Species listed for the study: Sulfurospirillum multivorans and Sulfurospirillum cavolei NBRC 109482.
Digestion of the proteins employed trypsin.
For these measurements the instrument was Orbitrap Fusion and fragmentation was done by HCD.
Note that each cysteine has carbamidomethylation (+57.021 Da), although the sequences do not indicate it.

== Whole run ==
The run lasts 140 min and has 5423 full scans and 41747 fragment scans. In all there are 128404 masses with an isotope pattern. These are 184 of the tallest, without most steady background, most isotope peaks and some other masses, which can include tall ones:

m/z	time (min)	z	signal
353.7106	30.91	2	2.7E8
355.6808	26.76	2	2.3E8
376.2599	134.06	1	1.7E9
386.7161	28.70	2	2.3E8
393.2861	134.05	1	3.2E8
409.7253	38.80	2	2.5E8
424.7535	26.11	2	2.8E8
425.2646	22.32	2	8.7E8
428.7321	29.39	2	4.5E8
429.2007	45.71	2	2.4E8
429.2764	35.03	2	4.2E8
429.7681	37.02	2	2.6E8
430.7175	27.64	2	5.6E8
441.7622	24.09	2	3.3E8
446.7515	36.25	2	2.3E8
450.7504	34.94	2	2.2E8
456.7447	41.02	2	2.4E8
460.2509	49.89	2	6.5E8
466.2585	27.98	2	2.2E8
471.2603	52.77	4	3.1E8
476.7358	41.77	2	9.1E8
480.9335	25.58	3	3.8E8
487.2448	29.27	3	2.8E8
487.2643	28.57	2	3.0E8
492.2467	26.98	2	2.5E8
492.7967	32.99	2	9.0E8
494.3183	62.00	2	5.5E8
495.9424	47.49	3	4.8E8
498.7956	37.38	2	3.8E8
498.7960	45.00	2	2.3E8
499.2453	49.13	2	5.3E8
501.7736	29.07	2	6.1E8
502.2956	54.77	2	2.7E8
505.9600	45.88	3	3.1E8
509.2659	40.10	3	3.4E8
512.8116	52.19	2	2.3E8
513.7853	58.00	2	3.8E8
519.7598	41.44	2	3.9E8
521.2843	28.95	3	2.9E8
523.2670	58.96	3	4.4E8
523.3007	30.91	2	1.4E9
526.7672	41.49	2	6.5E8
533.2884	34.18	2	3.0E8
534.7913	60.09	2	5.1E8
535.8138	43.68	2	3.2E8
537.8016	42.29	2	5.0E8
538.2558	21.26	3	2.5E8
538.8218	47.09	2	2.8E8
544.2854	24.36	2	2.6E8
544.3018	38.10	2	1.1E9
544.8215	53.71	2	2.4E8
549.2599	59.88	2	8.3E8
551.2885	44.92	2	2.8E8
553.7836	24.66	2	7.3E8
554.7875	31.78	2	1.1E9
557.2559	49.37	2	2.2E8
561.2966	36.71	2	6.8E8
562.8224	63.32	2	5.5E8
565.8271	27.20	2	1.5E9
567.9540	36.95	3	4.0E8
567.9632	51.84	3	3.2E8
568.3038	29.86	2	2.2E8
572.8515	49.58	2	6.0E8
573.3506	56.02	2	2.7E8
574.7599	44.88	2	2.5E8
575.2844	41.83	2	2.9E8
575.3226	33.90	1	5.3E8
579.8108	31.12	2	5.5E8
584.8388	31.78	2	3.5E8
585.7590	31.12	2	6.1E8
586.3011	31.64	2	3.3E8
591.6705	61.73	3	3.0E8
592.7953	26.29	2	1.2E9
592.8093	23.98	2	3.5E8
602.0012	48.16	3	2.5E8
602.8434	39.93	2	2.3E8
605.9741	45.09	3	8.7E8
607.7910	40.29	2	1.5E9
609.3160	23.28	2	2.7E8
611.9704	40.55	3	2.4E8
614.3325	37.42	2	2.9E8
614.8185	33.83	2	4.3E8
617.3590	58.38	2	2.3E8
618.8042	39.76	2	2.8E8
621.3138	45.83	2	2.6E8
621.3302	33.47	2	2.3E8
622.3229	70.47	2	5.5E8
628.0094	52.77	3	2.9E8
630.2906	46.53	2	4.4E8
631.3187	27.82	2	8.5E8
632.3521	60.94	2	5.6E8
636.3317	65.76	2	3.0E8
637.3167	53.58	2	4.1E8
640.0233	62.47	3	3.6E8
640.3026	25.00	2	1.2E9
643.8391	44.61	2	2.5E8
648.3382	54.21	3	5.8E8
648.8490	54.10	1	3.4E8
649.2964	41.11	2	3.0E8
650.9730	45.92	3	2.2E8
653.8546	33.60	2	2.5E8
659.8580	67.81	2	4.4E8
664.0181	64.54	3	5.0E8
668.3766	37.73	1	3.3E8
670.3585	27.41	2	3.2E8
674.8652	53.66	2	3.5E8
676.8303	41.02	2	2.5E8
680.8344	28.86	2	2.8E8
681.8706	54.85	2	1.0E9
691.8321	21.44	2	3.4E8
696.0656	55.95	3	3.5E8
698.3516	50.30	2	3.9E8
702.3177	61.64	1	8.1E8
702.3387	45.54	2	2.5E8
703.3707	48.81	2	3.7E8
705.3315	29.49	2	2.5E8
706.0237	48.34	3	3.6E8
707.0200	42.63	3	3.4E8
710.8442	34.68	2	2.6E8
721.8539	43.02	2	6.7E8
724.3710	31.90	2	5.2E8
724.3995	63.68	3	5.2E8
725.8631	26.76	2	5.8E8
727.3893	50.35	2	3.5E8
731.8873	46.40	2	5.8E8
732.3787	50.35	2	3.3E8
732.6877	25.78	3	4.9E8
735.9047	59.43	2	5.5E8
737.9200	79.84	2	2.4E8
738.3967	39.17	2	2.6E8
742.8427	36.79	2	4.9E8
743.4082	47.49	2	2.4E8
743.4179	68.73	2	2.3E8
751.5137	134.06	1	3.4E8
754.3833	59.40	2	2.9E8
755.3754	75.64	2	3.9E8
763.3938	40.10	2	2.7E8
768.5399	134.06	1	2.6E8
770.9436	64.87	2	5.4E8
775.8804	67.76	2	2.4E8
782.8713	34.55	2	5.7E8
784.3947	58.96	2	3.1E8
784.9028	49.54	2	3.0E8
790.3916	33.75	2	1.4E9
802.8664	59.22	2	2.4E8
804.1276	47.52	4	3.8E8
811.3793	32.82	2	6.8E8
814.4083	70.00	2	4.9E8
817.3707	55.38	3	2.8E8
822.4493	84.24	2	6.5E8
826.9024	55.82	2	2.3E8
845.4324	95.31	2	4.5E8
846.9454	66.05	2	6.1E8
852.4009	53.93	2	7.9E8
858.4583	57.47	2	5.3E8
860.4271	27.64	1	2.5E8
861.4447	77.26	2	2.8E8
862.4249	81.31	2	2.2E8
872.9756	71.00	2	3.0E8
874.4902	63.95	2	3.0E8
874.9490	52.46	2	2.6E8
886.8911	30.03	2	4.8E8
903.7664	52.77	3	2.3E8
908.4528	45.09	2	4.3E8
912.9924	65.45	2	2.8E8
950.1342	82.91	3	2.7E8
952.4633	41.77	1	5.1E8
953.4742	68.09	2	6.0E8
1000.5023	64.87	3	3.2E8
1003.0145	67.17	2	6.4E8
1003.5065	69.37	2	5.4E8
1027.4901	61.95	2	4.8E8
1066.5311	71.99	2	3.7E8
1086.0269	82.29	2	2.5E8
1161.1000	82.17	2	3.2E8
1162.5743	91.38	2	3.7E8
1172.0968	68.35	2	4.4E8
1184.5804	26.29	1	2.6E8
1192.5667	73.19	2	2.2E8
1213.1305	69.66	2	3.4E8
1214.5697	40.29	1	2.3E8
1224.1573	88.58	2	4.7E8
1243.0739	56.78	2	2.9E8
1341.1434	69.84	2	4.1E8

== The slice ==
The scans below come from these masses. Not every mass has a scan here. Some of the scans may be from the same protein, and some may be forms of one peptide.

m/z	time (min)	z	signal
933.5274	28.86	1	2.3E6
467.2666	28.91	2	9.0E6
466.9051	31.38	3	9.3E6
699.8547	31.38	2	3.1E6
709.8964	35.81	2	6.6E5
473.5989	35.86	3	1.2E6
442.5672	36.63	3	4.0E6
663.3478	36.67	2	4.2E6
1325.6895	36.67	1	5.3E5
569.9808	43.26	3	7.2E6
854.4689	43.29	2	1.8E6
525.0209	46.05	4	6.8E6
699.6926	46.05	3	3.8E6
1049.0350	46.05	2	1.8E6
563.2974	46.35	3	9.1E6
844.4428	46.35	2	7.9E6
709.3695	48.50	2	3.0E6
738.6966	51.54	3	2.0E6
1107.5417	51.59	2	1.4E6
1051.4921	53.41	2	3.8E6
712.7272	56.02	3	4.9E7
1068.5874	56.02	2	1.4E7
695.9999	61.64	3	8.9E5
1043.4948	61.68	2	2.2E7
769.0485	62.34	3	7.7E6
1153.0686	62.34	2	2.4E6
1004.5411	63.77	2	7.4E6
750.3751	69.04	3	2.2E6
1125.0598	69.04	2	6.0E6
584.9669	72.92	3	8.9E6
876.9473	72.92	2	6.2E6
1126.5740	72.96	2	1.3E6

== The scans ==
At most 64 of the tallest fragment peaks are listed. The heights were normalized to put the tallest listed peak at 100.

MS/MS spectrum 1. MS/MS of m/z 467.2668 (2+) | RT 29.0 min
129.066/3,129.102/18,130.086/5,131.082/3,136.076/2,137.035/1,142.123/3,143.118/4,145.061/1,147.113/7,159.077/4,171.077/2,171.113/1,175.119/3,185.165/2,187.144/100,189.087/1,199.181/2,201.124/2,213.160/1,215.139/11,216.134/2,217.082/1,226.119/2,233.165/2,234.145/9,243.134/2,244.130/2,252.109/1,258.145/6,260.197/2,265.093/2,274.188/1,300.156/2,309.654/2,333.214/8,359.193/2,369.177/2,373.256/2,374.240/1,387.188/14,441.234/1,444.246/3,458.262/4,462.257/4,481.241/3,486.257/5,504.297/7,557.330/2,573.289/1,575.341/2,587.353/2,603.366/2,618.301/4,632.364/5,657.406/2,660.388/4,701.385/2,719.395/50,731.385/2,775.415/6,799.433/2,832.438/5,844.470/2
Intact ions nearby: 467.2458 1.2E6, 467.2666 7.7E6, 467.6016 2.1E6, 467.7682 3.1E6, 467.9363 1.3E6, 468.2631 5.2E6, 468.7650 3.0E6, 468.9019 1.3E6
Interpreted peaks: 147.113 = y1, 234.145 = y2, 333.214 = y3, 462.257 = y4, 575.341 = y5, 632.364 = y6, 719.395 = y7, 215.139 = b2, 359.193 = b4, 129.102 = y1-H2O, 130.086 = y1-NH3, 216.134 = y2-H2O, 444.246 = y4-H2O, 557.330 = y5-H2O, 701.385 = y7-H2O, 187.144 = a2, 458.262 = prec-H2O++, 143.118 = GL-CO internal, 145.061 = SG internal, 171.113 = GL internal, 201.124 = IS internal, 243.134 = LE internal, 258.145 = ISG internal, 300.156 = GLE internal, 387.188 = SGLE internal
Potential peptides:
  TISGLEVSK	0.99
Source protein: Protein translocase subunit SecD (secD, A0AA86E373)

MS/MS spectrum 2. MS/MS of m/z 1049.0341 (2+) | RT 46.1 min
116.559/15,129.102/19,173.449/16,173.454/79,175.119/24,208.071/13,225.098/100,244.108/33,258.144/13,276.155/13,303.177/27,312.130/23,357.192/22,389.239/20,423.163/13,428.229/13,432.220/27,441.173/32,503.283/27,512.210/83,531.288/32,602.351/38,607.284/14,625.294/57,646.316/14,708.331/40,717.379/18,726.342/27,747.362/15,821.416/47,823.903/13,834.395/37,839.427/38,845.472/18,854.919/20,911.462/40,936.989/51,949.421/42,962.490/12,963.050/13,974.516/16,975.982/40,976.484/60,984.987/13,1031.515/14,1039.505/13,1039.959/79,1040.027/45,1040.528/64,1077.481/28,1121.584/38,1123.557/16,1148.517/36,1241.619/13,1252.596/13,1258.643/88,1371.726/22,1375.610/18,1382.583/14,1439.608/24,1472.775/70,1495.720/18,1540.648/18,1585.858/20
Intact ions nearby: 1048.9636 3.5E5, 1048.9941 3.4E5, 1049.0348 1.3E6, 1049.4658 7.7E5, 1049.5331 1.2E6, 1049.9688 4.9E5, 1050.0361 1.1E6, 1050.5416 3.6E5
Interpreted peaks: 276.155 = y2, 389.239 = y3, 503.283 = y4, 602.351 = y5, 717.379 = y6, 845.472 = y7, 974.516 = y8, 1121.584 = y9, 1258.643 = y10, 1371.726 = y11, 1472.775 = y12, 1585.858 = y13, 936.989 = y16++, 225.098 = b2, 312.130 = b3, 441.173 = b4, 512.210 = b5, 625.294 = b6, 726.342 = b7, 839.427 = b8, 976.484 = b9, 1123.557 = b10, 1252.596 = b11, 1495.720 = b13, 854.919 = b15++, 911.462 = b16++, 975.982 = b17++, 129.102 = y1-H2O, 258.144 = y2-H2O, 1241.619 = y10-NH3, 423.163 = b4-H2O, 607.284 = b6-H2O, 708.331 = b7-H2O, 821.416 = b8-H2O, 1040.027 = prec-H2O++, 1040.528 = prec-NH3++
Potential peptides:
  SHSEAITIHFEKDVNLEK	0.99
Source protein: Aspartate-semialdehyde dehydrogenase (asd, A0AA86ALF7)

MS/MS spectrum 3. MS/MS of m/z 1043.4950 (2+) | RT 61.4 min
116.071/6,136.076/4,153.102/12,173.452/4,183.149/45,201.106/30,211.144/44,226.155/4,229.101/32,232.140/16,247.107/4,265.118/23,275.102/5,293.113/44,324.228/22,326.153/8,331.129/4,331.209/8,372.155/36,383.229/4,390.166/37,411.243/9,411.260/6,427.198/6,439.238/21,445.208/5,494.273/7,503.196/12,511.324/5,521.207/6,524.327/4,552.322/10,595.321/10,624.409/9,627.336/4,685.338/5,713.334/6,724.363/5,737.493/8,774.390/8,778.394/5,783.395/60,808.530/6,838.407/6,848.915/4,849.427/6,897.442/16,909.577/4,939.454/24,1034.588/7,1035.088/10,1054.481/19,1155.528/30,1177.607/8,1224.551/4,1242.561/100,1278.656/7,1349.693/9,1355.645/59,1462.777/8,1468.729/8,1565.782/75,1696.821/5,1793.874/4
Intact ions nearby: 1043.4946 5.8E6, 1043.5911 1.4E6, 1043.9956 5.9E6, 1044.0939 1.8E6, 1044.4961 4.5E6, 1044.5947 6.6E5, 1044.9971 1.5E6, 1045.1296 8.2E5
Interpreted peaks: 232.140 = y2, 331.209 = y3, 494.273 = y4, 595.321 = y5, 724.363 = y6, 838.407 = y7, 939.454 = y8, 1054.481 = y9, 1155.528 = y10, 1242.561 = y11, 1355.645 = y12, 1468.729 = y13, 1565.782 = y14, 783.395 = y14++, 1696.821 = y15, 848.915 = y15++, 1793.874 = y16, 897.442 = y16++, 293.113 = b2, 390.166 = b3, 521.207 = b4, 1224.551 = y11-H2O, 774.390 = y14-H2O++, 275.102 = b2-H2O, 372.155 = b3-H2O, 503.196 = b4-H2O, 713.334 = b6-H2O, 265.118 = a2, 183.149 = PI-CO internal, 201.106 = PM-CO internal, 211.144 = PI internal, 229.101 = PM internal, 324.228 = PII internal, 326.153 = PMP internal, 411.260 = PIIS internal, 439.238 = PMPI internal, 552.322 = PMPII internal, 627.336 = PIISTD internal, 136.076 = imm. Y
Potential peptides:
  EYPMPIISTDTNETYVGR	0.99
Source protein: Aspartate-semialdehyde dehydrogenase (asd, A0AA86ALF7)

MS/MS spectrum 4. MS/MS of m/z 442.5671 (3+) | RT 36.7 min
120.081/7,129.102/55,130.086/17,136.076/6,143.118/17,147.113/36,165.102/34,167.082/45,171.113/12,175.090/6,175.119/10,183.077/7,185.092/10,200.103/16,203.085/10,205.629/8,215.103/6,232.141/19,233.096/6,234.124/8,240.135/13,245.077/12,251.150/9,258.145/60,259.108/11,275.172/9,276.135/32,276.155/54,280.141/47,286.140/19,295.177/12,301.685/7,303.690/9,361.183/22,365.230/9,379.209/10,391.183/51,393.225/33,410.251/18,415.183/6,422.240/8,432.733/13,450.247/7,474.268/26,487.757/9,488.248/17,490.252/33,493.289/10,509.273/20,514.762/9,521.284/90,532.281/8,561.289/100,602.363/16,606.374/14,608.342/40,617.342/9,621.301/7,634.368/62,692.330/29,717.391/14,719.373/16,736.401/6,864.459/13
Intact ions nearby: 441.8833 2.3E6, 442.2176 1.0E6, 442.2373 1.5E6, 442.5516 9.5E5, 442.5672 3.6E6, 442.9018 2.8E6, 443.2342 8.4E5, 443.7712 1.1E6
Interpreted peaks: 147.113 = y1, 276.155 = y2, 391.183 = y3, 490.252 = y4, 561.289 = y5, 692.330 = y6, 280.141 = b3, 393.225 = b4, 521.284 = b5, 634.368 = b6, 129.102 = y1-H2O, 130.086 = y1-NH3, 258.145 = y2-H2O, 617.342 = b6-NH3, 365.230 = a4, 493.289 = a5, 606.374 = a6, 143.118 = AV-CO internal, 171.113 = AV internal, 175.090 = MA-CO internal, 203.085 = MA internal, 215.103 = VD internal, 245.077 = DE internal, 251.150 = HL internal, 286.140 = AVD internal, 379.209 = HLQ internal, 415.183 = AVDE internal, 450.247 = AHLQ internal
Potential peptides:
  AAHLQLMAVDEK	0.99
Source protein: Protein translocase subunit SecD (secD, A0AA86E373)
Looks chimeric with: EMAQFDKLEGR (3+, m/z 441.88): 175.119 = y1, 232.141 = y2, 361.183 = y3, 474.268 = y4, 602.363 = y5, 717.391 = y6, 864.459 = y7

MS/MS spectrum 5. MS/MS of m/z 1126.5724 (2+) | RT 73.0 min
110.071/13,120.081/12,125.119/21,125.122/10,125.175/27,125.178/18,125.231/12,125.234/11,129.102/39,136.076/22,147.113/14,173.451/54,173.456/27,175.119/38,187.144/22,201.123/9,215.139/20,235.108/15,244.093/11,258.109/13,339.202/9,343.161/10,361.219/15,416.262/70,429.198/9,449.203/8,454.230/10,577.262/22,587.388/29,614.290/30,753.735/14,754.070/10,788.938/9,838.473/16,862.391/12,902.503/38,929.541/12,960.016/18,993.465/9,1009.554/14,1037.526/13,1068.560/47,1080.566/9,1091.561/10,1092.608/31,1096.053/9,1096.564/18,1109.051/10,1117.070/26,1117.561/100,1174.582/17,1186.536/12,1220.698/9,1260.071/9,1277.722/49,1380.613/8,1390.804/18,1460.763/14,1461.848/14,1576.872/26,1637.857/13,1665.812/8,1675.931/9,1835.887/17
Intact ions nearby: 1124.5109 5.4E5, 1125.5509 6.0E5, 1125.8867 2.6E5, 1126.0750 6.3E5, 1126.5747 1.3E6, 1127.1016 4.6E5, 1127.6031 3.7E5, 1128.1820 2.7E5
Interpreted peaks: 175.119 = y1, 416.262 = y3, 1637.857 = y13, 1068.560 = y17++, 343.161 = b3, 614.290 = b5, 1091.561 = b9, 1835.887 = b15, 201.123 = a2, 1117.070 = prec-H2O++, 1117.561 = prec-NH3++, 110.071 = imm. H
Potential peptides:
  DINRDNILHLWCVADQIR with an M+1 precursor	0.40
Source protein: Aspartate-semialdehyde dehydrogenase (asd, A0AA86ALF7), if the peptide is right

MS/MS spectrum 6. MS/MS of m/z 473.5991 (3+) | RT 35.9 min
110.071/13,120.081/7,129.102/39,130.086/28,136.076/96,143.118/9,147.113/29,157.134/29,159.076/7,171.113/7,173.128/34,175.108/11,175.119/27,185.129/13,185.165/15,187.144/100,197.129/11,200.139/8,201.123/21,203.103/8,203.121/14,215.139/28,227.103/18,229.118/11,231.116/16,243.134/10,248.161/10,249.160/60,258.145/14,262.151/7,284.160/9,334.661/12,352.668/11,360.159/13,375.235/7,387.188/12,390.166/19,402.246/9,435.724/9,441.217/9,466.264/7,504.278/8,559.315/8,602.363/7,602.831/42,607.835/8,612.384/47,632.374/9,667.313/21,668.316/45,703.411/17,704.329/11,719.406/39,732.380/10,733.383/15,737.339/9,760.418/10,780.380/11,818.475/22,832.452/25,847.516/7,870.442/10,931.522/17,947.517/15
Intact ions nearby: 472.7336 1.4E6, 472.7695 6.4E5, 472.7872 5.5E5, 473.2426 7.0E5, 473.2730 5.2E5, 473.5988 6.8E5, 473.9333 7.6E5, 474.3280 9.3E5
Compared with scan 1, this peptide measures about 485.26 Da heavier. Recurring here: that scan's b2. Shifted by that mass: that scan's y1 to 632.374 (y5 here), y2 to 719.406 (y6 here), y3 to 818.475 (y7 here), y4 to 947.517 (y8 here).
Interpreted peaks: 175.119 = y1, 375.235 = y3, 504.278 = y4, 632.374 = y5, 719.406 = y6, 818.475 = y7, 947.517 = y8, 559.315 = y10++, 602.831 = y11++, 215.139 = b2, 197.129 = b2-H2O, 284.160 = b3-H2O, 187.144 = a2, 258.145 = ISG internal, 387.188 = SGLE internal
Potential peptides:
  TISGLEVSKESLR	0.99
Source protein: Protein translocase subunit SecD (secD, A0AA86E373)
Looks chimeric with: IATSLVETGKIER (3+, m/z 472.94): 185.129 = b2, 602.363 = y5, 703.411 = y6, 832.452 = y7, 931.522 = y8

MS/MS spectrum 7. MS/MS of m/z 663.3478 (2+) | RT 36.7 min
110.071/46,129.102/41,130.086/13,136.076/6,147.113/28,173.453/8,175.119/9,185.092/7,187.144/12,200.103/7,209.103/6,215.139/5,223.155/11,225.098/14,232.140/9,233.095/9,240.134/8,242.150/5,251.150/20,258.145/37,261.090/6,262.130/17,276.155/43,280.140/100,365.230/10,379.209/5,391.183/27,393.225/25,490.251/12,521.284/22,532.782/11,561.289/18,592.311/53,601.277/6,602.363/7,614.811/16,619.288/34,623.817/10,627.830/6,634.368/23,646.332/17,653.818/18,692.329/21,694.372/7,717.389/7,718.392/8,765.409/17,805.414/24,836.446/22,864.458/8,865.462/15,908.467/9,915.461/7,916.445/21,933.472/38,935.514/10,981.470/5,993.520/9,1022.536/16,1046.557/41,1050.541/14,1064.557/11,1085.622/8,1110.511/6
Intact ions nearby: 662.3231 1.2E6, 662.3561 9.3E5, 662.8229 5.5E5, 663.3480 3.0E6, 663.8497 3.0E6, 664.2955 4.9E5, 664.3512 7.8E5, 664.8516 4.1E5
Same neutral mass as scan 4, in a different charge state and at about the same time. Shared peaks include scan 4's b5, b6, y1, y2, y3, y4, y5 and y6.
Interpreted peaks: 147.113 = y1, 276.155 = y2, 391.183 = y3, 490.251 = y4, 561.289 = y5, 692.329 = y6, 805.414 = y7, 933.472 = y8, 1046.557 = y9, 592.311 = y10++, 627.830 = y11++, 280.140 = b3, 393.225 = b4, 521.284 = b5, 634.368 = b6, 765.409 = b7, 836.446 = b8, 935.514 = b9, 1050.541 = b10, 129.102 = y1-H2O, 130.086 = y1-NH3, 258.145 = y2-H2O, 915.461 = y8-H2O, 916.445 = y8-NH3, 262.130 = b3-H2O, 365.230 = a4, 209.103 = AH internal, 223.155 = HL-CO internal, 242.150 = LQ internal, 251.150 = HL internal, 379.209 = HLQ internal, 110.071 = imm. H
Potential peptides:
  AAHLQLMAVDEK	0.99
Source protein: Protein translocase subunit SecD (secD, A0AA86E373)

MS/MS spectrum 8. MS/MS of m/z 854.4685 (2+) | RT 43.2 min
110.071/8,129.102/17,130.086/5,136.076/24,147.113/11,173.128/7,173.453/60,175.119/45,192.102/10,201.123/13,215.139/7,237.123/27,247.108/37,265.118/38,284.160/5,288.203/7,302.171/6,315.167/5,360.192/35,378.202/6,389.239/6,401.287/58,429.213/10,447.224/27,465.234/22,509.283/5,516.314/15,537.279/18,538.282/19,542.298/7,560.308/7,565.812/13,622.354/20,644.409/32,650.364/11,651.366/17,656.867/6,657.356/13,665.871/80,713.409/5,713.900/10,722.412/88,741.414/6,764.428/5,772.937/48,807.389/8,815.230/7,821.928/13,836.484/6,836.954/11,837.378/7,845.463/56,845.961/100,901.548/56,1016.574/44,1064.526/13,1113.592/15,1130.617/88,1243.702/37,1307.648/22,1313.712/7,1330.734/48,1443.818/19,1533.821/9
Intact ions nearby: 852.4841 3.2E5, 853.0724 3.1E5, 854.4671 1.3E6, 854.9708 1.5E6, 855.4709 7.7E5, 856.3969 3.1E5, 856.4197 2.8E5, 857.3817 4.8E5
Interpreted peaks: 175.119 = y1, 288.203 = y2, 401.287 = y3, 516.314 = y4, 644.409 = y5, 901.548 = y7, 1016.574 = y8, 1130.617 = y9, 565.812 = y9++, 1243.702 = y10, 622.354 = y10++, 1330.734 = y11, 665.871 = y11++, 1443.818 = y12, 722.412 = y12++, 772.937 = y13++, 265.118 = b2, 378.202 = b3, 465.234 = b4, 807.389 = b7, 1064.526 = b9, 1307.648 = b11, 1533.821 = b13, 1113.592 = y9-NH3, 1313.712 = y11-NH3, 656.867 = y11-H2O++, 657.356 = y11-NH3++, 713.409 = y12-H2O++, 713.900 = y12-NH3++, 764.428 = y13-NH3++, 247.108 = b2-H2O, 360.192 = b3-H2O, 447.224 = b4-H2O, 560.308 = b5-H2O, 237.123 = a2, 845.463 = prec-H2O++, 845.961 = prec-NH3++, 173.128 = LS-CO internal, 201.123 = LS internal, 215.139 = TL internal, 284.160 = TLS-H2O internal, 302.171 = TLS internal, 315.167 = SLN internal, 136.076 = imm. Y
Potential peptides:
  YTLSLNDKEKDLIR	0.99
Source protein: Protein translocase subunit SecD (secD, A0AA86E373)

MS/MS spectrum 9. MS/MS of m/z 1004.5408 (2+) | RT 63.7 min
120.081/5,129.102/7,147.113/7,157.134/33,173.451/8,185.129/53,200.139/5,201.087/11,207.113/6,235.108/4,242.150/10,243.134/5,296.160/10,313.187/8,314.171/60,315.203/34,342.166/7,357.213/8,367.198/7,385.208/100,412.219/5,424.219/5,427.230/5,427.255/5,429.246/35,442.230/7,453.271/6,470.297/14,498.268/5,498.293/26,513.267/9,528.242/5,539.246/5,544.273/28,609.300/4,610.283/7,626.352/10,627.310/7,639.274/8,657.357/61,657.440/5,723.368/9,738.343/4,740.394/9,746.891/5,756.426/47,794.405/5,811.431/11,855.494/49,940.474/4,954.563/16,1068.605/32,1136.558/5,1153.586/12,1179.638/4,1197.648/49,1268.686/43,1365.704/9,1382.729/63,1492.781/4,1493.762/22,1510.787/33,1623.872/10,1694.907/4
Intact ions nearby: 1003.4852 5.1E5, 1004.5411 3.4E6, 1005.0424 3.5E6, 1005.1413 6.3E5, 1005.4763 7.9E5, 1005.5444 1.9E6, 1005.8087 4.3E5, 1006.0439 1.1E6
Interpreted peaks: 147.113 = y1, 315.203 = y3, 429.246 = y4, 544.273 = y5, 657.357 = y6, 756.426 = y7, 855.494 = y8, 954.563 = y9, 1068.605 = y10, 1197.648 = y11, 1268.686 = y12, 1382.729 = y13, 1510.787 = y14, 1623.872 = y15, 1694.907 = y16, 185.129 = b2, 314.171 = b3, 385.208 = b4, 498.293 = b5, 626.352 = b6, 740.394 = b7, 811.431 = b8, 940.474 = b9, 1153.586 = b11, 129.102 = y1-H2O, 200.139 = y2-H2O, 412.219 = y4-NH3, 1179.638 = y11-H2O, 1365.704 = y13-NH3, 1492.781 = y14-H2O, 1493.762 = y14-NH3, 746.891 = y14-H2O++, 296.160 = b3-H2O, 367.198 = b4-H2O, 723.368 = b7-NH3, 794.405 = b8-NH3, 1136.558 = b11-NH3, 157.134 = a2, 357.213 = a4, 470.297 = a5, 201.087 = EA internal, 242.150 = LQ internal, 243.134 = IE internal, 313.187 = ALQ internal, 427.230 = ALQN internal, 427.255 = IEAL internal, 442.230 = EALQ internal
Potential peptides:
  AIEALQNAENVVVLDNPAK	0.99
Source protein: Aspartate-semialdehyde dehydrogenase (asd, A0AA86ALF7)

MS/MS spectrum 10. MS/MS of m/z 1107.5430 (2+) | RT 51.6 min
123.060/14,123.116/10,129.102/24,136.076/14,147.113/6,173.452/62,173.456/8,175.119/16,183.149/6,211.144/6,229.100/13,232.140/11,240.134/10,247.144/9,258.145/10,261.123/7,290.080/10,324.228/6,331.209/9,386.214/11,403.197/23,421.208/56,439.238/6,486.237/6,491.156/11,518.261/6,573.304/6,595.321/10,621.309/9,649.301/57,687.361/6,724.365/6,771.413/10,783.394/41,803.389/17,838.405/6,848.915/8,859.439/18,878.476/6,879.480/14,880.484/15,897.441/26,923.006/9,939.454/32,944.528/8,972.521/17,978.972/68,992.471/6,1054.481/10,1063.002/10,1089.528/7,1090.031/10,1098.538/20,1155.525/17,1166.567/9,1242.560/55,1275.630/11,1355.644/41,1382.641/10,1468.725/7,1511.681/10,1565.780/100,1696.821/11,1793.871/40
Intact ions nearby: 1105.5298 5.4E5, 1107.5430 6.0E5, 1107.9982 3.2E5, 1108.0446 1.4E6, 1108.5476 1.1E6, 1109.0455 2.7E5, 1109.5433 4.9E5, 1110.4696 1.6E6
Compared with scan 3, this peptide measures about 128.10 Da heavier. The peaks in common include scan 3's y12, y13, y14, y14++, y15, y15++, y16 and y16++. Moved by the same mass: that scan's b2 to 421.208 (b3 here), b3 to 518.261 (b4 here), b4 to 649.301 (b5 here).
Interpreted peaks: 175.119 = y1, 232.140 = y2, 331.209 = y3, 595.321 = y5, 724.365 = y6, 838.405 = y7, 939.454 = y8, 1054.481 = y9, 1155.525 = y10, 1242.560 = y11, 1355.644 = y12, 1468.725 = y13, 1565.780 = y14, 783.394 = y14++, 1696.821 = y15, 848.915 = y15++, 1793.871 = y16, 897.441 = y16++, 978.972 = y17++, 258.145 = b2, 421.208 = b3, 518.261 = b4, 649.301 = b5, 859.439 = b7, 972.521 = b8, 1275.630 = b11, 240.134 = b2-H2O, 403.197 = b3-H2O, 621.309 = a5, 944.528 = a8, 1098.538 = prec-H2O++, 183.149 = PI-CO internal, 211.144 = PI internal, 229.100 = PM internal, 261.123 = YP internal, 324.228 = PII internal, 439.238 = PMPI internal, 136.076 = imm. Y
Potential peptides:
  KEYPMPIISTDTNETYVGR	0.99
Source protein: Aspartate-semialdehyde dehydrogenase (asd, A0AA86ALF7)
Looks chimeric with: NSCEIVESETYMGGGTLPNR (2+, m/z 1107.50): 386.214 = y3, 491.156 = b4, 771.413 = y8, 1166.567 = y11, 1382.641 = y13, 1511.681 = y14

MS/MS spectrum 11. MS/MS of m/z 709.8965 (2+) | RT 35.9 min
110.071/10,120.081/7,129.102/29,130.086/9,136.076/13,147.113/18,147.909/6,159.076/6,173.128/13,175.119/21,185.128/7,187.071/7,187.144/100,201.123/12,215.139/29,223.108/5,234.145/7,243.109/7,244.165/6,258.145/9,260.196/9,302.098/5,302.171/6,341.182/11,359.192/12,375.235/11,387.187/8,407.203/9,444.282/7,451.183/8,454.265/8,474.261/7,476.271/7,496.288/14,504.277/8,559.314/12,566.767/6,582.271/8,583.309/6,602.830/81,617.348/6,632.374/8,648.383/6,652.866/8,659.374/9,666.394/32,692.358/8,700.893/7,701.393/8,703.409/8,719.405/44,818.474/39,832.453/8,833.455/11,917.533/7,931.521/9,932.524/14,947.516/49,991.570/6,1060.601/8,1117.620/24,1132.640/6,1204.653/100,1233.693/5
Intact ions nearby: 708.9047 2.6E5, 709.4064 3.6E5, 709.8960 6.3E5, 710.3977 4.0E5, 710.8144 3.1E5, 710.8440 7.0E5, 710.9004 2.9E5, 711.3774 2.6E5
The same neutral mass as scan 6, at another charge and at about the same time. Shared peaks include that scan's y3, y4, y5, y6, y7, y8, y10++ and y11++.
Interpreted peaks: 175.119 = y1, 375.235 = y3, 504.277 = y4, 632.374 = y5, 719.405 = y6, 818.474 = y7, 947.516 = y8, 474.261 = y8++, 1060.601 = y9, 1117.620 = y10, 559.314 = y10++, 1204.653 = y11, 602.830 = y11++, 659.374 = y12++, 215.139 = b2, 302.171 = b3, 359.192 = b4, 341.182 = b4-H2O, 454.265 = b5-H2O, 583.309 = b6-H2O, 187.144 = a2, 700.893 = prec-H2O++, 173.128 = IS-CO internal, 201.123 = IS internal, 258.145 = KE internal, 387.187 = SGLE internal, 701.393 = prec-H2O++ isotope
Potential peptides:
  TISGLEVSKESLR	0.99
Source protein: Protein translocase subunit SecD (secD, A0AA86E373)

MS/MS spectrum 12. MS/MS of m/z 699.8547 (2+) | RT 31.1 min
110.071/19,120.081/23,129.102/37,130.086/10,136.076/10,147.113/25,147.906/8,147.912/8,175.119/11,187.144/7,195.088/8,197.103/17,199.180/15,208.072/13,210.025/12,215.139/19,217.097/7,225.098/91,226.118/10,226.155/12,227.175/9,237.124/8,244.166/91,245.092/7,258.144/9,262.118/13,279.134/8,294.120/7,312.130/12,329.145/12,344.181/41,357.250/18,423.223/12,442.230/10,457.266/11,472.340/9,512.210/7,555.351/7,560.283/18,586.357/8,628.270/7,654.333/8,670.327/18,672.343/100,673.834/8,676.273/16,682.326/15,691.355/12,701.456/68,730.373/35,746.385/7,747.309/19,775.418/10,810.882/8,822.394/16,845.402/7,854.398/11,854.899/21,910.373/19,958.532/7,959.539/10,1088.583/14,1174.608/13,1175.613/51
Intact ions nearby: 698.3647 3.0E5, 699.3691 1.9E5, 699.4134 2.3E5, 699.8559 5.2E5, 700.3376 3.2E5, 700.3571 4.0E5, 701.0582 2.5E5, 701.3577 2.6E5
Against scan 2, the neutral mass is about 698.36 Da lighter. Recurring here: that scan's b2, b3 and b5. Shifted by that mass: that scan's y7 to 147.113 (y1 here), y9 to 423.223 (y3 here), y10 to 560.283 (y4 here).
Interpreted peaks: 147.113 = y1, 423.223 = y3, 560.283 = y4, 958.532 = y8, 1174.608 = y10, 225.098 = b2, 312.130 = b3, 512.210 = b5, 129.102 = y1-H2O, 130.086 = y1-NH3, 258.144 = y2-H2O, 294.120 = b3-H2O, 197.103 = a2, 110.071 = imm. H, 120.081 = imm. F
Potential peptides:
  SHSEAITIHFEK	0.99
Source protein: Aspartate-semialdehyde dehydrogenase (asd, A0AA86ALF7)

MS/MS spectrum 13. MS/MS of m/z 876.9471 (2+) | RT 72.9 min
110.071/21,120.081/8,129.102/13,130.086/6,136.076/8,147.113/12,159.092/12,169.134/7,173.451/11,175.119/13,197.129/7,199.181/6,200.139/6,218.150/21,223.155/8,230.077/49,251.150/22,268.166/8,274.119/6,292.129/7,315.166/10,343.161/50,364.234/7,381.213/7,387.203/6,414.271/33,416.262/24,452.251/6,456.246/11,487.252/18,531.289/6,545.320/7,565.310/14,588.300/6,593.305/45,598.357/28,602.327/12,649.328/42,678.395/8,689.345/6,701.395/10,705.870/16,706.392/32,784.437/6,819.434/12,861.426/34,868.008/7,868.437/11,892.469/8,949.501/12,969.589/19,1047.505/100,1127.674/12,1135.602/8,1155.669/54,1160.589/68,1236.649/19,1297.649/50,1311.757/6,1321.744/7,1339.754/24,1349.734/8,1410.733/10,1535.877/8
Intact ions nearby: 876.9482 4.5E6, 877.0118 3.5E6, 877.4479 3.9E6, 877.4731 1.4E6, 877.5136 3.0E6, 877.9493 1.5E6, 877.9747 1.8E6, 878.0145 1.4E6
Interpreted peaks: 175.119 = y1, 416.262 = y3, 531.289 = y4, 602.327 = y5, 701.395 = y6, 861.426 = y7, 1047.505 = y8, 1160.589 = y9, 1297.649 = y10, 649.328 = y10++, 1410.733 = y11, 705.870 = y11++, 819.434 = y13++, 230.077 = b2, 343.161 = b3, 456.246 = b4, 593.305 = b5, 706.392 = b6, 892.469 = b7, 315.166 = a3, 565.310 = a5, 678.395 = a6, 868.437 = prec-NH3++, 223.155 = LH-CO internal, 251.150 = LH internal, 364.234 = ILH internal, 110.071 = imm. H, 159.092 = imm. W
Potential peptides:
  DNILHLWCVADQIR	0.99
Source protein: Aspartate-semialdehyde dehydrogenase (asd, A0AA86ALF7)
Looks chimeric with: AGLFRPITLWPSPVAK (2+, m/z 877.01): 147.113 = y1, 218.150 = y2, 414.271 = y4, 545.320 = b5, 598.357 = y6, 784.437 = y7, 969.589 = b9, 1155.669 = b10, 1339.754 = b12, 1535.877 = b14

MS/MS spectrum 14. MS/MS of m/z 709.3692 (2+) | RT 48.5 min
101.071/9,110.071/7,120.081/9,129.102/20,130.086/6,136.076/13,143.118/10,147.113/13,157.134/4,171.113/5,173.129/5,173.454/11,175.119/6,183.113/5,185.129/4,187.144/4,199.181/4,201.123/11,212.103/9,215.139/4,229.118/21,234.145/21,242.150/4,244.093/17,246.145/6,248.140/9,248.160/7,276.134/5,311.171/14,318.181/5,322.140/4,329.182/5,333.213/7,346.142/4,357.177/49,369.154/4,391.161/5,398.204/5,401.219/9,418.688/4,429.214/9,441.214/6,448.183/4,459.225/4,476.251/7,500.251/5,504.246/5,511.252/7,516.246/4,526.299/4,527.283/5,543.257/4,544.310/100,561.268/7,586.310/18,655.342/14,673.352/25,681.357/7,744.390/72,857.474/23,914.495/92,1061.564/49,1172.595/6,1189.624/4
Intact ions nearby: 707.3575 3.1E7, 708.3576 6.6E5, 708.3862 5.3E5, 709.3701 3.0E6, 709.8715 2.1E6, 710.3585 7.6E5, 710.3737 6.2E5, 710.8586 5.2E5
Interpreted peaks: 147.113 = y1, 234.145 = y2, 333.213 = y3, 544.310 = y5, 673.352 = y6, 744.390 = y7, 857.474 = y8, 914.495 = y9, 1061.564 = y10, 1189.624 = y11, 229.118 = b2, 357.177 = b3, 504.246 = b4, 561.268 = b5, 129.102 = y1-H2O, 130.086 = y1-NH3, 526.299 = y5-H2O, 527.283 = y5-NH3, 655.342 = y6-H2O, 1172.595 = y11-NH3, 586.310 = y11-H2O++, 543.257 = b5-H2O, 201.123 = a2, 329.182 = a3, 476.251 = a4, 143.118 = GL-CO internal, 157.134 = LA-CO internal, 171.113 = GL internal, 185.129 = LA internal, 212.103 = PN internal, 242.150 = GLA internal, 244.093 = DQ internal, 248.140 = QF-CO internal, 276.134 = QF internal, 311.171 = PNV internal, 318.181 = FGL internal, 391.161 = DQF internal, 398.204 = PNVS internal, 448.183 = DQFG internal, 101.071 = imm. Q, 120.081 = imm. F
Potential peptides:
  LDQFGLAEPNVSK	0.99
Source protein: Protein translocase subunit SecD (secD, A0AA86E373)

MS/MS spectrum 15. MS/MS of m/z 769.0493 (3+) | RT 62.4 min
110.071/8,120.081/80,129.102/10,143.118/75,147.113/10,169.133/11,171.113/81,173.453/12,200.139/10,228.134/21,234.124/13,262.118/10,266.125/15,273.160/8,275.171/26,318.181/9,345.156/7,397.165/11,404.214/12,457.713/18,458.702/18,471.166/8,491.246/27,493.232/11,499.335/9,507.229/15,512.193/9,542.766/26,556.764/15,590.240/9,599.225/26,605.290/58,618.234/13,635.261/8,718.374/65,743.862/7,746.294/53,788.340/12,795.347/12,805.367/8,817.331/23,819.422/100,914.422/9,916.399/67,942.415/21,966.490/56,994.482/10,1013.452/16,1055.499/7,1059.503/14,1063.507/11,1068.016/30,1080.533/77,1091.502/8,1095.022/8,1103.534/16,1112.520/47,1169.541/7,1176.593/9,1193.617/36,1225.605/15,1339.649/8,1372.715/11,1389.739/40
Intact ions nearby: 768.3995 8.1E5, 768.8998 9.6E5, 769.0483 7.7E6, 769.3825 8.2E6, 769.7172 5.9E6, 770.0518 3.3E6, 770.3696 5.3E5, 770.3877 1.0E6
Interpreted peaks: 147.113 = y1, 275.171 = y3, 404.214 = y4, 491.246 = y5, 605.290 = y6, 718.374 = y7, 819.422 = y8, 966.490 = y9, 1080.533 = y10, 1193.617 = y11, 1389.739 = y13, 994.482 = y18++, 1068.016 = y19++, 1103.534 = y20++, 171.113 = b2, 318.181 = b3, 788.340 = b7, 916.399 = b8, 458.702 = b8++, 1013.452 = b9, 507.229 = b9++, 1112.520 = b10, 556.764 = b10++, 1225.605 = b11, 1339.649 = b12, 743.862 = b13++, 129.102 = y1-H2O, 200.139 = y2-H2O, 1063.507 = y10-NH3, 1176.593 = y11-NH3, 1372.715 = y13-NH3, 1059.503 = y19-NH3++, 1095.022 = y20-NH3++, 143.118 = a2, 228.134 = IN internal, 234.124 = NF-CO internal, 262.118 = NF internal, 266.125 = HQ internal, 397.165 = MHQ internal, 471.166 = SDMH internal, 512.193 = DMHQ internal, 110.071 = imm. H, 120.081 = imm. F
Potential peptides:
  VAFSDMHQPVINFTLNSEGAK	0.99
Source protein: Protein translocase subunit SecD (secD, A0AA86E373)

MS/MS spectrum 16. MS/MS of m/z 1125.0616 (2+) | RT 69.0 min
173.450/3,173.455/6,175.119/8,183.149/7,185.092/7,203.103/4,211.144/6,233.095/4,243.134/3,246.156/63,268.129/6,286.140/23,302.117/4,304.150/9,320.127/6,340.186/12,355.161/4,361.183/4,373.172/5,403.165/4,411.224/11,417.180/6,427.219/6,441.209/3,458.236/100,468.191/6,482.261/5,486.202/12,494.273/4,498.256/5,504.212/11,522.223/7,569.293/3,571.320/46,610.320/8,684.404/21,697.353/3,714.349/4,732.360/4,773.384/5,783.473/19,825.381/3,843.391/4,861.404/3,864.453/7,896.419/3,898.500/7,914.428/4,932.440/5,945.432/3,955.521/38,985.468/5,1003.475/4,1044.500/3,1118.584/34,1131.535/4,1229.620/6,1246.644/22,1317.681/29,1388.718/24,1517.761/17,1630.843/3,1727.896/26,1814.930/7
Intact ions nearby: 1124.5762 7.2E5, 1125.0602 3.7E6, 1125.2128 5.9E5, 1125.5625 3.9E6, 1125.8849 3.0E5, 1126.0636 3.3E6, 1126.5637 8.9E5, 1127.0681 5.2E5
Interpreted peaks: 175.119 = y1, 246.156 = y2, 361.183 = y3, 458.236 = y4, 571.320 = y5, 684.404 = y6, 783.473 = y7, 898.500 = y8, 955.521 = y9, 1118.584 = y10, 1246.644 = y11, 1317.681 = y12, 1388.718 = y13, 1517.761 = y14, 1630.843 = y15, 1727.896 = y16, 864.453 = y16++, 1814.930 = y17, 203.103 = b2, 304.150 = b3, 522.223 = b5, 732.360 = b7, 861.404 = b8, 932.440 = b9, 1003.475 = b10, 1131.535 = b11, 441.209 = y4-NH3, 1229.620 = y11-NH3, 185.092 = b2-H2O, 286.140 = b3-H2O, 417.180 = b4-H2O, 504.212 = b5-H2O, 714.349 = b7-H2O, 843.391 = b8-H2O, 914.428 = b9-H2O, 985.468 = b10-H2O, 183.149 = PI-CO internal, 211.144 = PI internal, 233.095 = TM internal, 243.134 = IE internal, 302.117 = TMS-H2O internal, 320.127 = TMS internal, 340.186 = PIE internal, 411.224 = PIEA internal, 427.219 = SPIE internal, 482.261 = PIEAA internal, 610.320 = PIEAAQ internal
Potential peptides:
  TTTMSPIEAAQYGDVILPDAR	0.99
Source protein: Protein translocase subunit SecD (secD, A0AA86E373)

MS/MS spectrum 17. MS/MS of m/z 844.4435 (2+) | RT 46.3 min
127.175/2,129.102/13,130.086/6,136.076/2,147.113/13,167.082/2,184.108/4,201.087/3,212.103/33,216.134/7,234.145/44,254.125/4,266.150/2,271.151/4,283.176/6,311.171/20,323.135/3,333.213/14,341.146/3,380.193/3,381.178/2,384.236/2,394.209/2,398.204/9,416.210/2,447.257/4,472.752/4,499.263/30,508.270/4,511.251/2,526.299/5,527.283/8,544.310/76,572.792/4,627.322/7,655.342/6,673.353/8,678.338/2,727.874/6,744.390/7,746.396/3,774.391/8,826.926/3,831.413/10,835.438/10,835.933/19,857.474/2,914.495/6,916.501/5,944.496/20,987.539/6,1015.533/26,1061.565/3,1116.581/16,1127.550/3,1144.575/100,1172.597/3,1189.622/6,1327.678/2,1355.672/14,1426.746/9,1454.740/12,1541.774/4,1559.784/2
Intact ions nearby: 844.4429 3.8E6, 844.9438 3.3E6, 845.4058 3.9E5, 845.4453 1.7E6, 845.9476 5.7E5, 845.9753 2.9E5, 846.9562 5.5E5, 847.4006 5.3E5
Against scan 14, the neutral mass is about 270.15 Da heavier. Recurring here: scan 14's y3, y5, y6, y7, y8, y9, y10 and y11. Moved by the same mass: that scan's b2 to 499.263 (b4 here), b3 to 627.322 (b5 here), b4 to 774.391 (b6 here), b5 to 831.413 (b7 here).
Interpreted peaks: 147.113 = y1, 234.145 = y2, 333.213 = y3, 447.257 = y4, 544.310 = y5, 673.353 = y6, 744.390 = y7, 857.474 = y8, 914.495 = y9, 1061.565 = y10, 1189.622 = y11, 271.151 = b2, 384.236 = b3, 499.263 = b4, 627.322 = b5, 774.391 = b6, 831.413 = b7, 416.210 = b7++, 944.496 = b8, 472.752 = b8++, 1015.533 = b9, 508.270 = b9++, 1144.575 = b10, 572.792 = b10++, 1355.672 = b12, 678.338 = b12++, 1454.740 = b13, 727.874 = b13++, 1541.774 = b14, 129.102 = y1-H2O, 130.086 = y1-NH3, 216.134 = y2-H2O, 526.299 = y5-H2O, 527.283 = y5-NH3, 655.342 = y6-H2O, 1172.597 = y11-NH3, 254.125 = b2-NH3, 1127.550 = b10-NH3, 746.396 = a6, 916.501 = a8, 987.539 = a9, 1116.581 = a10, 1327.678 = a12, 1426.746 = a13, 835.438 = prec-H2O++, 835.933 = prec-NH3++, 184.108 = PN-CO internal, 201.087 = AE internal, 212.103 = PN internal, 311.171 = PNV internal, 323.135 = EPN-H2O internal, 341.146 = EPN internal, 398.204 = PNVS internal
Potential peptides:
  NRLDQFGLAEPNVSK	0.99
Source protein: Protein translocase subunit SecD (secD, A0AA86E373)

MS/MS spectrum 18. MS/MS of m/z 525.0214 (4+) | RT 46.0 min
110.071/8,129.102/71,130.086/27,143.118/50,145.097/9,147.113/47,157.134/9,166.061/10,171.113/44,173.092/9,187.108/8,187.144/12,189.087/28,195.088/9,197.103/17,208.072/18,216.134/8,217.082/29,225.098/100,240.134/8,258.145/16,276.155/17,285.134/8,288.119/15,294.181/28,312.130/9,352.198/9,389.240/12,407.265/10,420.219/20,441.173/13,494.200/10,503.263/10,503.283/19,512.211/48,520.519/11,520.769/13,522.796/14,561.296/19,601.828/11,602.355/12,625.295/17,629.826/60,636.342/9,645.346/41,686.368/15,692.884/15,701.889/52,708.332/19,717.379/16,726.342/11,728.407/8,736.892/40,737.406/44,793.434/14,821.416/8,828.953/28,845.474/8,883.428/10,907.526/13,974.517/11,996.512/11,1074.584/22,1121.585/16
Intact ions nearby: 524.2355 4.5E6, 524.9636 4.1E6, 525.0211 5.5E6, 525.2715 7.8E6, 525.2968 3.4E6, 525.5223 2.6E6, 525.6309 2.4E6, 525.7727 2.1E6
Same neutral mass as scan 2, in a different charge state and at about the same time. Shared peaks include that scan's y2, y3, y4, y5, y6, y7, y8 and y9.
Interpreted peaks: 147.113 = y1, 276.155 = y2, 389.240 = y3, 503.283 = y4, 602.355 = y5, 717.379 = y6, 845.474 = y7, 974.517 = y8, 1121.585 = y9, 561.296 = y9++, 629.826 = y10++, 686.368 = y11++, 736.892 = y12++, 793.434 = y13++, 828.953 = y14++, 503.263 = y17++++, 225.098 = b2, 312.130 = b3, 441.173 = b4, 512.211 = b5, 625.295 = b6, 726.342 = b7, 420.219 = b8++, 129.102 = y1-H2O, 130.086 = y1-NH3, 258.145 = y2-H2O, 996.512 = y17-H2O++, 494.200 = b5-H2O, 708.332 = b7-H2O, 821.416 = b8-H2O, 197.103 = a2, 520.519 = prec-H2O++++, 520.769 = prec-NH3++++, 189.087 = SE-CO internal, 217.082 = SE internal, 285.134 = HF internal, 288.119 = SEA internal, 352.198 = TIH internal, 110.071 = imm. H
Potential peptides:
  SHSEAITIHFEKDVNLEK	0.99
Source protein: Aspartate-semialdehyde dehydrogenase (asd, A0AA86ALF7)

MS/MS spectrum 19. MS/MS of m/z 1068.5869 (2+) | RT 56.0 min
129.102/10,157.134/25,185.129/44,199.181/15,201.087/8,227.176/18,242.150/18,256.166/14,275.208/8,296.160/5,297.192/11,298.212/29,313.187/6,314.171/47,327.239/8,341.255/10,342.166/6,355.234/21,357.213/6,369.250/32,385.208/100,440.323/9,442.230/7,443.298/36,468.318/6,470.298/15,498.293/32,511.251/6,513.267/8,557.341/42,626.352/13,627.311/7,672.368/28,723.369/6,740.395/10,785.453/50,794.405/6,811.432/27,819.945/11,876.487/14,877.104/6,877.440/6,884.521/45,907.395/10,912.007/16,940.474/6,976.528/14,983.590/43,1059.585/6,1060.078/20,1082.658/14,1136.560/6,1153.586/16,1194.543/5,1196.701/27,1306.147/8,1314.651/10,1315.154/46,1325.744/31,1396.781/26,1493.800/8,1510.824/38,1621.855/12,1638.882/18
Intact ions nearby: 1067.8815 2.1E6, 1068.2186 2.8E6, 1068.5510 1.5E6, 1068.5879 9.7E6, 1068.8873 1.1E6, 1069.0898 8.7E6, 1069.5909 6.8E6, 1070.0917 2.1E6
Compared with scan 9, the neutral mass is about 128.09 Da heavier. Recurring here: that scan's b3, b4, b5, b6, b7, b8, b9 and b11. Moved by the same mass: scan 9's y1 to 275.208 (y2 here), y3 to 443.298 (y4 here), y4 to 557.341 (y5 here), y5 to 672.368 (y6 here), y6 to 785.453 (y7 here).
Interpreted peaks: 275.208 = y2, 443.298 = y4, 557.341 = y5, 672.368 = y6, 785.453 = y7, 884.521 = y8, 983.590 = y9, 1082.658 = y10, 1196.701 = y11, 1325.744 = y12, 1396.781 = y13, 1510.824 = y14, 1638.882 = y15, 819.945 = y15++, 876.487 = y16++, 912.007 = y17++, 976.528 = y18++, 185.129 = b2, 314.171 = b3, 385.208 = b4, 498.293 = b5, 626.352 = b6, 740.395 = b7, 811.432 = b8, 940.474 = b9, 1153.586 = b11, 129.102 = y1-H2O, 1493.800 = y14-NH3, 1621.855 = y15-NH3, 296.160 = b3-H2O, 723.369 = b7-NH3, 794.405 = b8-NH3, 1136.560 = b11-NH3, 157.134 = a2, 357.213 = a4, 470.298 = a5, 1059.585 = prec-H2O++, 1060.078 = prec-NH3++, 201.087 = EA internal, 242.150 = LQ internal, 297.192 = PAK internal, 298.212 = VVV internal, 313.187 = ALQ internal, 442.230 = EALQ internal
Potential peptides:
  AIEALQNAENVVVLDNPAKK	0.99
Source protein: Aspartate-semialdehyde dehydrogenase (asd, A0AA86ALF7)

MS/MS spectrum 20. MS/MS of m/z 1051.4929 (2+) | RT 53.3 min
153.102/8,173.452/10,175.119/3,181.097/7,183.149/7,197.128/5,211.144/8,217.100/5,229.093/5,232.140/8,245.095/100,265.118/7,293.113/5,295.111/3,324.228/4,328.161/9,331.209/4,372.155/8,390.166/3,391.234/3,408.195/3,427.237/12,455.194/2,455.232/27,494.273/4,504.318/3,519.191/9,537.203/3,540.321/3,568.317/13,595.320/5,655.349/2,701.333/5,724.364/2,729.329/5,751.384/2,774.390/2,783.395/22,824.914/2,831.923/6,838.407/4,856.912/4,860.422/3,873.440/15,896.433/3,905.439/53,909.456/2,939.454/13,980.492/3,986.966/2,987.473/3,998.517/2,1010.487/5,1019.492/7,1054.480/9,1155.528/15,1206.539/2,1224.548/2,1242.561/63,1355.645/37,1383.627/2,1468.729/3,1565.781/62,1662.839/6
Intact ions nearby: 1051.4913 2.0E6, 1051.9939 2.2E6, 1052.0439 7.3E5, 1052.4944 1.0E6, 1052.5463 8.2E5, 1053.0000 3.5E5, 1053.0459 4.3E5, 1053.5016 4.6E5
Compared with scan 3, this peptide measures about 16.00 Da heavier. Recurring here: scan 3's y8, y9, y10, y11, y12, y13, y14 and y14++. Shifted by that mass, divided by the ion's charge: scan 3's b4 to 537.203, y15++ to 856.912, y16++ to 905.439.
Interpreted peaks: 175.119 = y1, 232.140 = y2, 331.209 = y3, 494.273 = y4, 595.320 = y5, 724.364 = y6, 838.407 = y7, 939.454 = y8, 1054.480 = y9, 1155.528 = y10, 1242.561 = y11, 1355.645 = y12, 1468.729 = y13, 1565.781 = y14, 783.395 = y14++, 856.912 = y15++, 905.439 = y16++, 986.966 = y17++, 293.113 = b2, 390.166 = b3, 537.203 = b4, 860.422 = b7, 1224.548 = y11-H2O, 774.390 = y14-H2O++, 824.914 = y15-CH4SO++, 873.440 = y16-CH4SO++, 896.433 = y16-H2O++, 372.155 = b3-H2O, 519.191 = b4-H2O, 729.329 = b6-H2O, 265.118 = a2, 1019.492 = prec-CH4SO++, 183.149 = PI-CO internal, 211.144 = PI internal, 217.100 = PM[Oxidation]-CO internal, 245.095 = PM[Oxidation] internal, 324.228 = PII internal, 455.232 = PM[Oxidation]PI internal, 568.317 = PM[Oxidation]PII internal, 655.349 = PM[Oxidation]PIIS internal, 987.473 = y17++ isotope
Potential peptides:
  EYPM[Oxidation]PIISTDTNETYVGR	0.99
Source protein: Aspartate-semialdehyde dehydrogenase (asd, A0AA86ALF7)

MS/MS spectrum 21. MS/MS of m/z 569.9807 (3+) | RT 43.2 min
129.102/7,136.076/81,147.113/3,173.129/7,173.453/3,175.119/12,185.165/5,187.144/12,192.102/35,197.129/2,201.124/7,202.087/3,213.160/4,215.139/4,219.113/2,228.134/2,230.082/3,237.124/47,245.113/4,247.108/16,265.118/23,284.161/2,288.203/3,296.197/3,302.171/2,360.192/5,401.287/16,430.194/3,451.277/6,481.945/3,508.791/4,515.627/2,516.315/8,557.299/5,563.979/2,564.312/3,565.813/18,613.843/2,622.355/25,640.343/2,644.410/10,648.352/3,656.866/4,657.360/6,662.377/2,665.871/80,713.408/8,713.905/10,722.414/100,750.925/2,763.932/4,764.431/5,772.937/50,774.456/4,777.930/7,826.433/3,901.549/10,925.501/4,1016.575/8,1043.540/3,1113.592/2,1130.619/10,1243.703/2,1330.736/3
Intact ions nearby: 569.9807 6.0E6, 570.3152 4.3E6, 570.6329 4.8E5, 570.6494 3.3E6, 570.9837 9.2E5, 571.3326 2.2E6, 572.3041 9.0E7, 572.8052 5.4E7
The same neutral mass as scan 8, at another charge and at about the same time. Shared peaks include that scan's y9, y9++, y10, y10++, y11, y11++, y12++ and y13++.
Interpreted peaks: 175.119 = y1, 288.203 = y2, 401.287 = y3, 516.315 = y4, 644.410 = y5, 901.549 = y7, 451.277 = y7++, 1016.575 = y8, 508.791 = y8++, 1130.619 = y9, 565.813 = y9++, 1243.703 = y10, 622.355 = y10++, 1330.736 = y11, 665.871 = y11++, 722.414 = y12++, 481.945 = y12+++, 772.937 = y13++, 515.627 = y13+++, 265.118 = b2, 1113.592 = y9-NH3, 557.299 = y9-NH3++, 613.843 = y10-NH3++, 656.866 = y11-H2O++, 657.360 = y11-NH3++, 713.408 = y12-H2O++, 713.905 = y12-NH3++, 763.932 = y13-H2O++, 764.431 = y13-NH3++, 247.108 = b2-H2O, 360.192 = b3-H2O, 237.124 = a2, 563.979 = prec-H2O+++, 564.312 = prec-NH3+++, 173.129 = LS-CO internal, 187.144 = TL-CO internal, 197.129 = TL-H2O internal, 201.124 = LS internal, 215.139 = TL internal, 228.134 = LN internal, 284.161 = TLS-H2O internal, 302.171 = TLS internal, 430.194 = SLND internal, 136.076 = imm. Y
Potential peptides:
  YTLSLNDKEKDLIR	0.99
Source protein: Protein translocase subunit SecD (secD, A0AA86E373)

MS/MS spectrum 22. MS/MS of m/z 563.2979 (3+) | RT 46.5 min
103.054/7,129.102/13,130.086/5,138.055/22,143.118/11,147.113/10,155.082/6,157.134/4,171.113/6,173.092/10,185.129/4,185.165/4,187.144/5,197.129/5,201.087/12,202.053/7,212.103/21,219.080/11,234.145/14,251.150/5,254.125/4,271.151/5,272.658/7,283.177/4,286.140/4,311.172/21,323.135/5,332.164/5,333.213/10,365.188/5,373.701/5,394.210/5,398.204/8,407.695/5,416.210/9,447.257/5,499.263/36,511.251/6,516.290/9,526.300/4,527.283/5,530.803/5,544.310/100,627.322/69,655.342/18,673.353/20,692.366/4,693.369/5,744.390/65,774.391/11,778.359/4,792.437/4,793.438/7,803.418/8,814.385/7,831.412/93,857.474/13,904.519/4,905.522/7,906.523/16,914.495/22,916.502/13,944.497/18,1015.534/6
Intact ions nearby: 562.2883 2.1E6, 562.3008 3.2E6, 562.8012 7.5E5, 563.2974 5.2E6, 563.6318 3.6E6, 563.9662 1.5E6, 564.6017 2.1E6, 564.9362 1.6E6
The same neutral mass as scan 17, in a different charge state and at about the same time. Recurring here: that scan's y2, y3, y4, y5, y6, y7, y8 and y9.
Interpreted peaks: 147.113 = y1, 234.145 = y2, 333.213 = y3, 447.257 = y4, 544.310 = y5, 272.658 = y5++, 673.353 = y6, 744.390 = y7, 857.474 = y8, 914.495 = y9, 271.151 = b2, 499.263 = b4, 627.322 = b5, 774.391 = b6, 831.412 = b7, 416.210 = b7++, 944.497 = b8, 1015.534 = b9, 129.102 = y1-H2O, 130.086 = y1-NH3, 526.300 = y5-H2O, 527.283 = y5-NH3, 655.342 = y6-H2O, 254.125 = b2-NH3, 814.385 = b7-NH3, 407.695 = b7-NH3++, 803.418 = a7, 916.502 = a8, 143.118 = GL-CO internal, 157.134 = LA-CO internal, 171.113 = GL internal, 173.092 = AE-CO internal, 185.129 = LA internal, 201.087 = AE internal, 212.103 = PN internal, 311.172 = PNV internal, 398.204 = PNVS internal
Potential peptides:
  NRLDQFGLAEPNVSK	0.99
Source protein: Protein translocase subunit SecD (secD, A0AA86E373)

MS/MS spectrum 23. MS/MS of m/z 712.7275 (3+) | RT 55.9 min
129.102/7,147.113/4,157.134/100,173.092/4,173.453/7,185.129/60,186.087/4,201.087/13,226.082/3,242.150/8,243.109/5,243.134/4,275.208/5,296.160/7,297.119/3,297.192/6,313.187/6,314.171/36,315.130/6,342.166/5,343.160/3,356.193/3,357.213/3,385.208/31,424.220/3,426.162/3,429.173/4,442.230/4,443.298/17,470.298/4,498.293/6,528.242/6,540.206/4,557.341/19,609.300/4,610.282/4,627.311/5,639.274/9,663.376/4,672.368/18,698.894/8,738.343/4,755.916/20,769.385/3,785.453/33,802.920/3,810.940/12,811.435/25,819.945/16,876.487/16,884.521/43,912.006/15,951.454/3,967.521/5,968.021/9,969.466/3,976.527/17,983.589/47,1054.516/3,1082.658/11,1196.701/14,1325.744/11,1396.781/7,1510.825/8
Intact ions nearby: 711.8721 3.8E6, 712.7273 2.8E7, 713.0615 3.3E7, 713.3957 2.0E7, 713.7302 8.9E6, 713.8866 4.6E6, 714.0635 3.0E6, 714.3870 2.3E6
Same neutral mass as scan 19, in a different charge state and at about the same time. Shared peaks include scan 19's y11, y12, y13, y14, y15++, y16++, y17++ and y18++.
Interpreted peaks: 147.113 = y1, 275.208 = y2, 443.298 = y4, 557.341 = y5, 672.368 = y6, 785.453 = y7, 884.521 = y8, 983.589 = y9, 1082.658 = y10, 1196.701 = y11, 1325.744 = y12, 663.376 = y12++, 1396.781 = y13, 698.894 = y13++, 1510.825 = y14, 755.916 = y14++, 819.945 = y15++, 876.487 = y16++, 912.006 = y17++, 976.527 = y18++, 185.129 = b2, 314.171 = b3, 385.208 = b4, 498.293 = b5, 811.435 = b8, 1054.516 = b10, 129.102 = y1-H2O, 810.940 = y15-H2O++, 967.521 = y18-H2O++, 968.021 = y18-NH3++, 296.160 = b3-H2O, 157.134 = a2, 357.213 = a4, 470.298 = a5, 173.092 = EA-CO internal, 186.087 = NA internal, 201.087 = EA internal, 242.150 = LQ internal, 243.109 = QN internal, 243.134 = IE internal, 297.119 = NAE-H2O internal, 297.192 = PAK internal, 313.187 = ALQ internal, 315.130 = NAE internal, 343.160 = ENV internal, 356.193 = LQN internal, 429.173 = NAEN internal, 442.230 = EALQ internal
Potential peptides:
  AIEALQNAENVVVLDNPAKK	0.99
Source protein: Aspartate-semialdehyde dehydrogenase (asd, A0AA86ALF7)

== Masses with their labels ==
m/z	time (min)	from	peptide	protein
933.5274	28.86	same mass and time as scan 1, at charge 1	TISGLEVSK	secD
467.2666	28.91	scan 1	TISGLEVSK	secD
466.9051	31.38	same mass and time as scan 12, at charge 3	SHSEAITIHFEK	asd
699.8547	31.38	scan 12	SHSEAITIHFEK	asd
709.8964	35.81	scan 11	TISGLEVSKESLR	secD
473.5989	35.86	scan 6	TISGLEVSKESLR	secD
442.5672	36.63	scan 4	AAHLQLMAVDEK	secD
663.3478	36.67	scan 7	AAHLQLMAVDEK	secD
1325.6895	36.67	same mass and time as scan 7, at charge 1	AAHLQLMAVDEK	secD
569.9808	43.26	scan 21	YTLSLNDKEKDLIR	secD
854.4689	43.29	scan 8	YTLSLNDKEKDLIR	secD
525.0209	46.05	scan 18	SHSEAITIHFEKDVNLEK	asd
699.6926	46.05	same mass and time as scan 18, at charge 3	SHSEAITIHFEKDVNLEK	asd
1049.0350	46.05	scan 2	SHSEAITIHFEKDVNLEK	asd
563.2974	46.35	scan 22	NRLDQFGLAEPNVSK	secD
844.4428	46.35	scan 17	NRLDQFGLAEPNVSK	secD
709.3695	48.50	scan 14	LDQFGLAEPNVSK	secD
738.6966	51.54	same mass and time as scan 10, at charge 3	KEYPMPIISTDTNETYVGR	asd
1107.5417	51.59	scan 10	KEYPMPIISTDTNETYVGR	asd
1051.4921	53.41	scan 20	EYPM[Oxidation]PIISTDTNETYVGR	asd
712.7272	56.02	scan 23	AIEALQNAENVVVLDNPAKK	asd
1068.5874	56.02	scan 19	AIEALQNAENVVVLDNPAKK	asd
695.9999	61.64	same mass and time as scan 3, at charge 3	EYPMPIISTDTNETYVGR	asd
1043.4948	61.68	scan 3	EYPMPIISTDTNETYVGR	asd
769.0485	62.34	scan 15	VAFSDMHQPVINFTLNSEGAK	secD
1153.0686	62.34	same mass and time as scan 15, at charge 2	VAFSDMHQPVINFTLNSEGAK	secD
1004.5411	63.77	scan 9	AIEALQNAENVVVLDNPAK	asd
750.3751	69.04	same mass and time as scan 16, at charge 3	TTTMSPIEAAQYGDVILPDAR	secD
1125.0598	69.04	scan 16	TTTMSPIEAAQYGDVILPDAR	secD
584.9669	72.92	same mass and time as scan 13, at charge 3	DNILHLWCVADQIR	asd
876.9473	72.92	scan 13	DNILHLWCVADQIR	asd
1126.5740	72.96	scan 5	DINRDNILHLWCVADQIR with an M+1 precursor (only a guess)	asd, if the peptide is right

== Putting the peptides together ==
- Scans 1, 4, 6, 7, 8, 11, 14, 15, 16, 17, 21 and 22: 8 peptides of Protein translocase subunit SecD (secD, A0AA86E373). These scans cover residues 110-136, 149-163, 192-203, 208-228 and 252-272 of its 527 residues.
- Scans 2, 3, 9, 10, 12, 13, 18, 19, 20 and 23: 7 peptides of Aspartate-semialdehyde dehydrogenase (asd, A0AA86ALF7). These scans cover residues 246-301 and 309-322 of its 342 residues. Scan 5 may belong here too.